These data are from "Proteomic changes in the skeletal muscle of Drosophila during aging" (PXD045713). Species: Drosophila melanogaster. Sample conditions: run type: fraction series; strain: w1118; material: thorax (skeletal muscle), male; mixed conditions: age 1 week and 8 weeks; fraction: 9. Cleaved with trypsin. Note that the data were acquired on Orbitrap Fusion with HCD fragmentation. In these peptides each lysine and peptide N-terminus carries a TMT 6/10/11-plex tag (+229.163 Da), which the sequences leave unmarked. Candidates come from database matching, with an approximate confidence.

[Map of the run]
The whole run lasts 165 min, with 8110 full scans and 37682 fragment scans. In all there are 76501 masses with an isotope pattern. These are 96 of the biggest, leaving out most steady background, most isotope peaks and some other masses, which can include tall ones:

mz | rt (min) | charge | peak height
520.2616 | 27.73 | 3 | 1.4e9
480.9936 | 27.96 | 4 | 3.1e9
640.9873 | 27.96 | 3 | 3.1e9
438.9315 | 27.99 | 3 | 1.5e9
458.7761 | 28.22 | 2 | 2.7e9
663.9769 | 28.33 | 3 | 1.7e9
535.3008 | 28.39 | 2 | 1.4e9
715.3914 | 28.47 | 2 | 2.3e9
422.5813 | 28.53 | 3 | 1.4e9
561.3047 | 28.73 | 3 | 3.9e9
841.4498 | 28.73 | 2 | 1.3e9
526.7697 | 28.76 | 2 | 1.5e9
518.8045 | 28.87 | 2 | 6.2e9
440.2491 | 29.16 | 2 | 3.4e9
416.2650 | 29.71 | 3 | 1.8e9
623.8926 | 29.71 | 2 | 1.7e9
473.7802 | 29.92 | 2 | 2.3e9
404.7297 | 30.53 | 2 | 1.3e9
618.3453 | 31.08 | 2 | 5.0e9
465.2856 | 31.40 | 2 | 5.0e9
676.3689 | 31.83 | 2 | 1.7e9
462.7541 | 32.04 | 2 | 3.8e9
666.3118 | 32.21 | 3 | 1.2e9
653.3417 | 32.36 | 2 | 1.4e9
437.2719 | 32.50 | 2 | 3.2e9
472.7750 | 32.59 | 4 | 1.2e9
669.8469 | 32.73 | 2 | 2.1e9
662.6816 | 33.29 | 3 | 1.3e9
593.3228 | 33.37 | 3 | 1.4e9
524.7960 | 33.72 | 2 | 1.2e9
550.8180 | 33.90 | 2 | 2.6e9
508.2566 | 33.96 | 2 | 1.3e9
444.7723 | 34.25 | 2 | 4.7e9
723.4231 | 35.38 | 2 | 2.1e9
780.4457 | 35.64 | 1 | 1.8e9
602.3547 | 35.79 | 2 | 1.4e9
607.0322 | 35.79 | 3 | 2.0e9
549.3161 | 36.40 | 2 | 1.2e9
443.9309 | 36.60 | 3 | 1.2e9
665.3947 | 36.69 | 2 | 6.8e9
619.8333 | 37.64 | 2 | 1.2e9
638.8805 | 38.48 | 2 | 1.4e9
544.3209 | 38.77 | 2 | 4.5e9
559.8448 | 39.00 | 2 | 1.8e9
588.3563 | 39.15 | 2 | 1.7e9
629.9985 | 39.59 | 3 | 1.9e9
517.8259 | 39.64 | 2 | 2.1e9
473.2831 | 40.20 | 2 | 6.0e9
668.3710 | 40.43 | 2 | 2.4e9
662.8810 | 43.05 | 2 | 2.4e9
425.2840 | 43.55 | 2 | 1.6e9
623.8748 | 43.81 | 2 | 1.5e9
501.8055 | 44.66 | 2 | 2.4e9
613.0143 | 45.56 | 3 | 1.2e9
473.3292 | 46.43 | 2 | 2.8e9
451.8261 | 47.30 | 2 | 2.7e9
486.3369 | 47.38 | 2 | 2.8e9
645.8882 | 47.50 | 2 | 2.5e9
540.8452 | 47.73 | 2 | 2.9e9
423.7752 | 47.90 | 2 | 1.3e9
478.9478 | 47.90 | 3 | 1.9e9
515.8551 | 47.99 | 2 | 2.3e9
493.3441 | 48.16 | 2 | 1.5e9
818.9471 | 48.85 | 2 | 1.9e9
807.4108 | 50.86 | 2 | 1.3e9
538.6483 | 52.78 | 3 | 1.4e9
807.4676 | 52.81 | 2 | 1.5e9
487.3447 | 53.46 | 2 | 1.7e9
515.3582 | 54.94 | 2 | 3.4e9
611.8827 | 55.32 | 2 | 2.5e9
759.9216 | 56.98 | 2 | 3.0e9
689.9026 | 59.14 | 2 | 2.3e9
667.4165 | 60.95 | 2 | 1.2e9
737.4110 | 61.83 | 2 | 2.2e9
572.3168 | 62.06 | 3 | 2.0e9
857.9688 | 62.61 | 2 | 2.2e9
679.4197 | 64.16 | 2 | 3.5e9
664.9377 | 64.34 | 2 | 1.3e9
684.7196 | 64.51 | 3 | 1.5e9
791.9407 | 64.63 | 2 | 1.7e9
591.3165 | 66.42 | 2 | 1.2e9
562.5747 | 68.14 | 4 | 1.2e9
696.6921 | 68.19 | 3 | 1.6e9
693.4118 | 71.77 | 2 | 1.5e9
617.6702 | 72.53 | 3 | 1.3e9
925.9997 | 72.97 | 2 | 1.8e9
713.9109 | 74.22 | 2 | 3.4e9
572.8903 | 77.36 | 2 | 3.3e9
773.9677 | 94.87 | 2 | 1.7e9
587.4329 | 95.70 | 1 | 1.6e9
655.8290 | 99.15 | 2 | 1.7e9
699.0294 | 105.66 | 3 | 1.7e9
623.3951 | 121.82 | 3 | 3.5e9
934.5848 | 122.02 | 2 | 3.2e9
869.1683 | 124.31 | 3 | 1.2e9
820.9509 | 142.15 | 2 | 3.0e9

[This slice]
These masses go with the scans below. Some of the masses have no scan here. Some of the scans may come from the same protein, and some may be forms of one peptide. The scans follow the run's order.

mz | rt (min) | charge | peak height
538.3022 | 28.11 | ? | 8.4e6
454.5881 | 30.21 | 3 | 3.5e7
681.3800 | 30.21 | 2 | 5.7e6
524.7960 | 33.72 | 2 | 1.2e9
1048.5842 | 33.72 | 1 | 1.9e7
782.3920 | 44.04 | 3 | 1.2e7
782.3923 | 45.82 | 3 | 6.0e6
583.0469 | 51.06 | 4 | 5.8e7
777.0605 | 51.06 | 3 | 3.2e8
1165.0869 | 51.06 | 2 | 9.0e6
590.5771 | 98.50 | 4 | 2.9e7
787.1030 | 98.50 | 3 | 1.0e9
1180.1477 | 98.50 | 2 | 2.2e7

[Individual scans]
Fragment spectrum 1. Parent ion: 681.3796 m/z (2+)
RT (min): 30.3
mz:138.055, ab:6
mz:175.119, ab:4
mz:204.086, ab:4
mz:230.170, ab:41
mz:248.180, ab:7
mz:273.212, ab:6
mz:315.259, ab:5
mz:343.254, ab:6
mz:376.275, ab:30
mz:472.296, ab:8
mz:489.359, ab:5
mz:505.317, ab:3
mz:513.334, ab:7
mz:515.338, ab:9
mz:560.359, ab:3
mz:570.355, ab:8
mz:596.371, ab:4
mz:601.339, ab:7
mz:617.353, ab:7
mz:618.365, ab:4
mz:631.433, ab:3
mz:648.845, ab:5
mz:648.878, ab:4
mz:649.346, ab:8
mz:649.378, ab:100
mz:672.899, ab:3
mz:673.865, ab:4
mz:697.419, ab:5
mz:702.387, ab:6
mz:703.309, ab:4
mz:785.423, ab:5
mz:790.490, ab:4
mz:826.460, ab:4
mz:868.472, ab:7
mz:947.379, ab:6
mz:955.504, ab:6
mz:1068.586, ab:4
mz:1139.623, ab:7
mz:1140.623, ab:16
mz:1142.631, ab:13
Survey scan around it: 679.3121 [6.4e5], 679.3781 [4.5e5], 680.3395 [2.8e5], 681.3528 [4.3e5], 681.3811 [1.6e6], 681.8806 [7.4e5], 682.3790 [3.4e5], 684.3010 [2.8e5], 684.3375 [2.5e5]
Labelled peaks:
* 376.28 = y1 +K
* 513.33 = y2 +H
* 343.25 = b1 +L
* 472.30 = b2 +E
* 601.34 = b3 +E
* 702.39 = b4 +T
* 596.37 = y3-CH4SO
* 697.42 = y4-CH4SO
* 826.46 = y5-CH4SO
* 955.50 = y6-CH4SO
* 785.42 = b5-CH4SO
* 315.26 = a1
* 649.38 = parent-CH4SO(2+)
* 230.17 = intact tag
Best hit: LEETM(+15.99)HK
Posterior probability: 0.99
Source protein: Titin (sls, Q9I7U4)

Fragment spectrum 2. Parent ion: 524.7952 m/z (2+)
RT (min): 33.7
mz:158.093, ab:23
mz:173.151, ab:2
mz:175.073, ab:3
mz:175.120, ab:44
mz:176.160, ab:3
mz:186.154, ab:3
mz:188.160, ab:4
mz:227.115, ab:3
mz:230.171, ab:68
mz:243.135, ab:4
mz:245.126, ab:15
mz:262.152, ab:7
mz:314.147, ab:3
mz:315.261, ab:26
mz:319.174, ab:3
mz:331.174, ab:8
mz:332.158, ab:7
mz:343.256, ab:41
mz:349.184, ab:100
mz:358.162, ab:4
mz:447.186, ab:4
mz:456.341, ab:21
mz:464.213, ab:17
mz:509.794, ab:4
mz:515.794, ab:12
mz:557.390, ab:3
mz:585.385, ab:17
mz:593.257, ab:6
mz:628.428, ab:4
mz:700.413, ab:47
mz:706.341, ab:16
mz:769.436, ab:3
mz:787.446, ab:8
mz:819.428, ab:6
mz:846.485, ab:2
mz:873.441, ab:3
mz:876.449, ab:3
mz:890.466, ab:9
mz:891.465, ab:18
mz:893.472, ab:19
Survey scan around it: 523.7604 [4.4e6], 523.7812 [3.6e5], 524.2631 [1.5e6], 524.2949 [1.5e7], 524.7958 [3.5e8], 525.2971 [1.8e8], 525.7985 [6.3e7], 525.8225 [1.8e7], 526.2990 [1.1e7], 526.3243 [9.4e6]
Labelled peaks:
* 175.12 = y1 +R
* 262.15 = y2 +S
* 349.18 = y3 +S
* 464.21 = y4 +D
* 593.26 = y5 +E
* 706.34 = y6 +I
* 343.26 = b1 +I
* 456.34 = b2 +I
* 585.39 = b3 +E
* 700.41 = b4 +D
* 787.45 = b5 +S
* 158.09 = y1-NH3
* 245.13 = y2-NH3
* 331.17 = y3-H2O
* 332.16 = y3-NH3
* 447.19 = y4-NH3
* 769.44 = b5-H2O
* 315.26 = a1
* 557.39 = a3
* 515.79 = parent-H2O(2+)
* 175.07 = int SS
* 243.14 = int IE
* 358.16 = int IED
* 230.17 = intact tag
Best hit: IIEDSSR
Posterior probability: 0.99
Source protein: Titin (sls, Q9I7U4)

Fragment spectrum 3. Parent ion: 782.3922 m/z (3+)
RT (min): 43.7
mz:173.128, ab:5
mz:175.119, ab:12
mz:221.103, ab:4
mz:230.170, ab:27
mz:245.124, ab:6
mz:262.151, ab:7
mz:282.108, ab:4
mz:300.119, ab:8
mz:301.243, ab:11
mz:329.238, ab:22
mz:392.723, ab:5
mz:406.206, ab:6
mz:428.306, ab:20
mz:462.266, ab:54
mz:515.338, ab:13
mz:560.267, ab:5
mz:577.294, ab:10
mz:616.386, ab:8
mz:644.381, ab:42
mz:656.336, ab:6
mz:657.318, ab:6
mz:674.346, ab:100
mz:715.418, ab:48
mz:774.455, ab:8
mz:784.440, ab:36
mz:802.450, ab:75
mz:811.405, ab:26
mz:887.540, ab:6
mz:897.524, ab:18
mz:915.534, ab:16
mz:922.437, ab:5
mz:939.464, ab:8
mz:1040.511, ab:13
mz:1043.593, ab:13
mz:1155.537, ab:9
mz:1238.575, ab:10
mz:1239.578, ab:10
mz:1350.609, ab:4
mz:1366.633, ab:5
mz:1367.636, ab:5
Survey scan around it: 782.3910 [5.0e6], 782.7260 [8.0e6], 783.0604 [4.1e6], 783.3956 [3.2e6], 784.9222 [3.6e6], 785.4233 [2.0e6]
Labelled peaks:
* 175.12 = y1 +R
* 262.15 = y2 +S
* 462.27 = y4 +SI
* 577.29 = y5 +D
* 674.35 = y6 +P
* 811.41 = y7 +H
* 406.21 = y7(2+)
* 939.46 = y8 +Q
* 1040.51 = y9 +T
* 1155.54 = y10 +D
* 329.24 = b1 +V
* 428.31 = b2 +V
* 515.34 = b3 +S
* 644.38 = b4 +E
* 715.42 = b5 +A
* 802.45 = b6 +S
* 915.53 = b7 +I
* 1043.59 = b8 +Q
* 245.12 = y2-NH3
* 560.27 = y5-NH3
* 656.34 = y6-H2O
* 657.32 = y6-NH3
* 922.44 = y8-NH3
* 1238.58 = y11-CH4SO
* 1366.63 = y12-CH4SO
* 784.44 = b6-H2O
* 897.52 = b7-H2O
* 301.24 = a1
* 616.39 = a4
* 774.46 = a6
* 887.54 = a7
* 282.11 = int PDS-H2O
* 300.12 = int PDS
* 230.17 = intact tag
* 1239.58 = y11-CH4SO M+1
* 1367.64 = y12-CH4SO M+1
Best hit: VVSEASIQM(+15.99)DTQHPDSISR
Posterior probability: 0.99
Source protein: Titin (sls, Q9I7U4)

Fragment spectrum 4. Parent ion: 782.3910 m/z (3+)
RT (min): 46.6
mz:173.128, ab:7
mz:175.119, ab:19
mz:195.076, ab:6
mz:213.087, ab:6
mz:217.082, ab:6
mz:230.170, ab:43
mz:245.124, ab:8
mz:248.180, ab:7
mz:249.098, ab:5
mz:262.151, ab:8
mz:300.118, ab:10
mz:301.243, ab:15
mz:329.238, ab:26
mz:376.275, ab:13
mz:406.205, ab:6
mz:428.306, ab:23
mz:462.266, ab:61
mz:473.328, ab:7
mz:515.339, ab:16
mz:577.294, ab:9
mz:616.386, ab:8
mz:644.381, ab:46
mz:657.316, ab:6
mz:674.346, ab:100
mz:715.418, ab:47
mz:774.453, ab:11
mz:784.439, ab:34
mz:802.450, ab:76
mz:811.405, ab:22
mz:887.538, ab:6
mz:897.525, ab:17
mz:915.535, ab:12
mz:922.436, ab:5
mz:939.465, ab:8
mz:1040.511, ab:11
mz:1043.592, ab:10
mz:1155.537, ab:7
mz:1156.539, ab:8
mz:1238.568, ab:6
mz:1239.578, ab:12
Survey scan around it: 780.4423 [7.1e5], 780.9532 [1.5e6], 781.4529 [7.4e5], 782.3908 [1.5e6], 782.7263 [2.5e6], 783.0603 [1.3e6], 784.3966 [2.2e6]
The same precursor as scan 3, but 3 min later. The peaks in common include scan 3's y4, y5, y6, y7, y7(2+), y8, y9 and y10.
Labelled peaks:
* 175.12 = y1 +R
* 262.15 = y2 +S
* 462.27 = y4 +SI
* 577.29 = y5 +D
* 674.35 = y6 +P
* 811.41 = y7 +H
* 406.21 = y7(2+)
* 939.47 = y8 +Q
* 1040.51 = y9 +T
* 1155.54 = y10 +D
* 329.24 = b1 +V
* 428.31 = b2 +V
* 515.34 = b3 +S
* 644.38 = b4 +E
* 715.42 = b5 +A
* 802.45 = b6 +S
* 915.54 = b7 +I
* 1043.59 = b8 +Q
* 245.12 = y2-NH3
* 657.32 = y6-NH3
* 922.44 = y8-NH3
* 1238.57 = y11-CH4SO
* 784.44 = b6-H2O
* 897.53 = b7-H2O
* 301.24 = a1
* 616.39 = a4
* 774.45 = a6
* 887.54 = a7
* 213.09 = int PD
* 217.08 = int SE
* 300.12 = int PDS
* 230.17 = intact tag
* 1156.54 = y10 M+1
Best hit: VVSEASIQM(+15.99)DTQHPDSISR
Posterior probability: 0.99
Source protein: Titin (sls, Q9I7U4)

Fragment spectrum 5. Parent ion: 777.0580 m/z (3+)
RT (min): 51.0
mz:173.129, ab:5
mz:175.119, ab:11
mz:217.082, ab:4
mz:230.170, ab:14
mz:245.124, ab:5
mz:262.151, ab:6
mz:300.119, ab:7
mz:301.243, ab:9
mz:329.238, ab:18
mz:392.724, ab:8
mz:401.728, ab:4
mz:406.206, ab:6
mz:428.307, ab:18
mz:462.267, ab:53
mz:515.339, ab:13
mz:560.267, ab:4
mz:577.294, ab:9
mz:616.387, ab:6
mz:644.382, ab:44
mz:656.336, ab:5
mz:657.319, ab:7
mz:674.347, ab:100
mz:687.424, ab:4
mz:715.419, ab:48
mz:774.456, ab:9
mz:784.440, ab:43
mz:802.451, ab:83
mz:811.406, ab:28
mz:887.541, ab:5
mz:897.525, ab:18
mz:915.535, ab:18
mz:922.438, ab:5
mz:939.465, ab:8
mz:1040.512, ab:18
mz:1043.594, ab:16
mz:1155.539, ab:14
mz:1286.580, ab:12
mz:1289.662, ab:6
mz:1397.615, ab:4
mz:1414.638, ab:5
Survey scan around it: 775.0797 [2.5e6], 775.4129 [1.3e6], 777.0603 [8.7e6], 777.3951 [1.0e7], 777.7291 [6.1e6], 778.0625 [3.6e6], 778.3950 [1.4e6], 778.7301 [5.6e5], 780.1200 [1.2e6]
Against scan 4, this peptide measures about 16.00 Da lighter. Shared peaks include that scan's y4, y5, y6, y7, y7(2+), y8, y9 and y10.
Labelled peaks:
* 175.12 = y1 +R
* 262.15 = y2 +S
* 462.27 = y4 +SI
* 577.29 = y5 +D
* 674.35 = y6 +P
* 811.41 = y7 +H
* 406.21 = y7(2+)
* 939.47 = y8 +Q
* 1040.51 = y9 +T
* 1155.54 = y10 +D
* 1286.58 = y11 +M
* 1414.64 = y12 +Q
* 329.24 = b1 +V
* 428.31 = b2 +V
* 515.34 = b3 +S
* 644.38 = b4 +E
* 715.42 = b5 +A
* 802.45 = b6 +S
* 915.54 = b7 +I
* 1043.59 = b8 +Q
* 1289.66 = b10 +MD
* 245.12 = y2-NH3
* 560.27 = y5-NH3
* 656.34 = y6-H2O
* 657.32 = y6-NH3
* 922.44 = y8-NH3
* 1397.62 = y12-NH3
* 784.44 = b6-H2O
* 897.53 = b7-H2O
* 301.24 = a1
* 616.39 = a4
* 687.42 = a5
* 774.46 = a6
* 887.54 = a7
* 217.08 = int SE
* 300.12 = int PDS
* 230.17 = intact tag
Best hit: VVSEASIQMDTQHPDSISR
Posterior probability: 0.99
Source protein: Titin (sls, Q9I7U4)

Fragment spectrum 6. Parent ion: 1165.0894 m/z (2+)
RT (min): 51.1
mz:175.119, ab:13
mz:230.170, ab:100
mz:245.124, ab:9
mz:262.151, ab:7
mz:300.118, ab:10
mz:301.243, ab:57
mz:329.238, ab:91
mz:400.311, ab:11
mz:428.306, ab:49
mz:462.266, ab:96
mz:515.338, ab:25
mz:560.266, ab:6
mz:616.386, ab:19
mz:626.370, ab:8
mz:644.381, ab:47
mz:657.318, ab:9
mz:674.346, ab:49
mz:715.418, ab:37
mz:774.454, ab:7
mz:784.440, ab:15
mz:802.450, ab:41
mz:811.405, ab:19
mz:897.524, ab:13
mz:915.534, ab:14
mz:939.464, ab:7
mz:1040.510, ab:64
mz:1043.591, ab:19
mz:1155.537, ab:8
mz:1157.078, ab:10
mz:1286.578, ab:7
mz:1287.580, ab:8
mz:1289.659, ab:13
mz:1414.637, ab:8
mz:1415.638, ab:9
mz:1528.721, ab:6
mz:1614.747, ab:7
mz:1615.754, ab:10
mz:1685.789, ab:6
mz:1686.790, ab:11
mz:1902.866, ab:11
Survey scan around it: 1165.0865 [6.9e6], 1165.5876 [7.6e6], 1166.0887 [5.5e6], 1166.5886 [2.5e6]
Same neutral mass as scan 5, at another charge and at about the same time. Recurring here: scan 5's y4, y6, y7, y8, y9, y10, y11 and y12.
Labelled peaks:
* 175.12 = y1 +R
* 262.15 = y2 +S
* 462.27 = y4 +SI
* 674.35 = y6 +PD
* 811.41 = y7 +H
* 939.46 = y8 +Q
* 1040.51 = y9 +T
* 1155.54 = y10 +D
* 1286.58 = y11 +M
* 1414.64 = y12 +Q
* 1614.75 = y14 +SI
* 1685.79 = y15 +A
* 329.24 = b1 +V
* 428.31 = b2 +V
* 515.34 = b3 +S
* 644.38 = b4 +E
* 715.42 = b5 +A
* 802.45 = b6 +S
* 915.53 = b7 +I
* 1043.59 = b8 +Q
* 1289.66 = b10 +MD
* 245.12 = y2-NH3
* 560.27 = y5-NH3
* 657.32 = y6-NH3
* 626.37 = b4-H2O
* 784.44 = b6-H2O
* 897.52 = b7-H2O
* 301.24 = a1
* 400.31 = a2
* 616.39 = a4
* 774.45 = a6
* 300.12 = int PDS
* 230.17 = intact tag
* 1287.58 = y11 M+1
* 1415.64 = y12 M+1
* 1615.75 = y14 M+1
* 1686.79 = y15 M+1
Best hit: VVSEASIQMDTQHPDSISR
Posterior probability: 0.99
Source protein: Titin (sls, Q9I7U4)

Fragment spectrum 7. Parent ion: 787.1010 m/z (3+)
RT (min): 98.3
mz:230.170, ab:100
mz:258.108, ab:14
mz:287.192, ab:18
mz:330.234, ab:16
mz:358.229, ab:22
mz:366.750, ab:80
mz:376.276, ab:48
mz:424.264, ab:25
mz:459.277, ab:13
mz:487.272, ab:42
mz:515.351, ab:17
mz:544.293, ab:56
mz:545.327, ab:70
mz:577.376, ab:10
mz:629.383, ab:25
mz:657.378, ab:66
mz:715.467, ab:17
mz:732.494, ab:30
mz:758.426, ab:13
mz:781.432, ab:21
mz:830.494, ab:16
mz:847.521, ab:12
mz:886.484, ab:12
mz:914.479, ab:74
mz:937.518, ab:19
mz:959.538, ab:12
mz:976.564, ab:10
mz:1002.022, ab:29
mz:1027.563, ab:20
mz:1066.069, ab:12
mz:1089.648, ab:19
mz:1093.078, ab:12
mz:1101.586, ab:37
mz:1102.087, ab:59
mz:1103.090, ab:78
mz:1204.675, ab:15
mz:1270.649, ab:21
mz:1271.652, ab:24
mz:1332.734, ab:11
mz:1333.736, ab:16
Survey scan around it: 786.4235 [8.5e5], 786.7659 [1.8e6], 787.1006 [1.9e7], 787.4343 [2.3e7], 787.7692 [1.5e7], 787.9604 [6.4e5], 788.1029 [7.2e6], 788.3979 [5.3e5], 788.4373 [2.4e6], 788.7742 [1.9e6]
Labelled peaks:
* 376.28 = y1 +K
* 732.49 = y4 +SLR
* 366.75 = y4(2+)
* 847.52 = y5 +D
* 424.26 = y5(2+)
* 976.56 = y6 +E
* 1089.65 = y7 +L
* 545.33 = y7(2+)
* 1204.68 = y8 +D
* 1332.73 = y9 +Q
* 287.19 = b1 +G
* 358.23 = b2 +A
* 487.27 = b3 +E
* 544.29 = b4 +G
* 657.38 = b5 +L
* 914.48 = b7 +EQ
* 1027.56 = b8 +I
* 1270.65 = b10 +QD
* 515.35 = y2-NH3
* 715.47 = y4-NH3
* 830.49 = y5-NH3
* 959.54 = y6-NH3
* 330.23 = a2
* 459.28 = a3
* 629.38 = a5
* 886.48 = a7
* 781.43 = parent-NH3(3+)
* 258.11 = int EQ
* 230.17 = intact tag
* 1271.65 = b10 M+1
* 1333.74 = y9 M+1
Best hit: GAEGLEQIQDLEDSLRK
Posterior probability: 0.99
Source protein: Titin (sls, Q9I7U4)

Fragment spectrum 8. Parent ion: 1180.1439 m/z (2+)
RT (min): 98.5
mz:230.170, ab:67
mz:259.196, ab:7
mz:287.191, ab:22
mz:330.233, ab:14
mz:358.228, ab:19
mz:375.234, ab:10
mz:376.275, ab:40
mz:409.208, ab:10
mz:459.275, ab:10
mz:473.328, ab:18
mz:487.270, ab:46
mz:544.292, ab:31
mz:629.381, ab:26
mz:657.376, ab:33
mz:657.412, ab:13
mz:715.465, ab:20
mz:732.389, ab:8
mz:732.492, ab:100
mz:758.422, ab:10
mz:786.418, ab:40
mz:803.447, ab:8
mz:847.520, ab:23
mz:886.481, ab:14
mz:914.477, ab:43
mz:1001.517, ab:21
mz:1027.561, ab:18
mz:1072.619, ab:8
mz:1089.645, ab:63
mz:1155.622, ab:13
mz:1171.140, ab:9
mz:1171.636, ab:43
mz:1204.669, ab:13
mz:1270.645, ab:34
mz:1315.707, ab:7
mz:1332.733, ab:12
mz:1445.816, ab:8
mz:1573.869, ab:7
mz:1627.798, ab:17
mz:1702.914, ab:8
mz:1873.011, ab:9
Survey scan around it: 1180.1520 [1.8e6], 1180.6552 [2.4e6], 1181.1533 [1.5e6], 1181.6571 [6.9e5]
Same neutral mass as scan 7, at another charge and at about the same time. Recurring here: scan 7's b8, b10, y1, y4, y5, y7, y8 and y9.
Labelled peaks:
* 376.28 = y1 +K
* 732.49 = y4 +SLR
* 847.52 = y5 +D
* 1089.65 = y7 +LE
* 1204.67 = y8 +D
* 1332.73 = y9 +Q
* 1445.82 = y10 +I
* 1573.87 = y11 +Q
* 1702.91 = y12 +E
* 1873.01 = y14 +GL
* 287.19 = b1 +G
* 358.23 = b2 +A
* 487.27 = b3 +E
* 544.29 = b4 +G
* 657.38 = b5 +L
* 786.42 = b6 +E
* 914.48 = b7 +Q
* 1027.56 = b8 +I
* 1155.62 = b9 +Q
* 1270.65 = b10 +D
* 1627.80 = b13 +LED
* 715.47 = y4-NH3
* 1072.62 = y7-NH3
* 1315.71 = y9-NH3
* 259.20 = a1
* 330.23 = a2
* 459.28 = a3
* 629.38 = a5
* 758.42 = a6
* 886.48 = a7
* 1171.14 = parent-H2O(2+)
* 1171.64 = parent-NH3(2+)
* 230.17 = intact tag
Best hit: GAEGLEQIQDLEDSLRK
Posterior probability: 0.99
Source protein: Titin (sls, Q9I7U4)

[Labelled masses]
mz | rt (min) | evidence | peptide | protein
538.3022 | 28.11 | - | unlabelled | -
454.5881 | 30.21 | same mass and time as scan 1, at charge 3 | LEETM(+15.99)HK | sls
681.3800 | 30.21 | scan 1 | LEETM(+15.99)HK | sls
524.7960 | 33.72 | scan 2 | IIEDSSR | sls
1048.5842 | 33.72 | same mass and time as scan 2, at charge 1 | IIEDSSR | sls
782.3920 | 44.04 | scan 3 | VVSEASIQM(+15.99)DTQHPDSISR | sls
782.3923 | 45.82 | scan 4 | VVSEASIQM(+15.99)DTQHPDSISR | sls
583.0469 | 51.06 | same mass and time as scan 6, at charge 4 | VVSEASIQMDTQHPDSISR | sls
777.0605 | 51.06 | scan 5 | VVSEASIQMDTQHPDSISR | sls
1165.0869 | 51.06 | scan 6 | VVSEASIQMDTQHPDSISR | sls
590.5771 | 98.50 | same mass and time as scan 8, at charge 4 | GAEGLEQIQDLEDSLRK | sls
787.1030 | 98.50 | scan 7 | GAEGLEQIQDLEDSLRK | sls
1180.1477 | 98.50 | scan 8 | GAEGLEQIQDLEDSLRK | sls

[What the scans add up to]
- Scans 1, 2, 3, 4, 5, 6, 7 and 8: 4 peptides of Titin (sls, Q9I7U4). These scans cover residues 2398-2404, 2448-2466, 2999-3015 and 3656-3662 of its 18141 residues.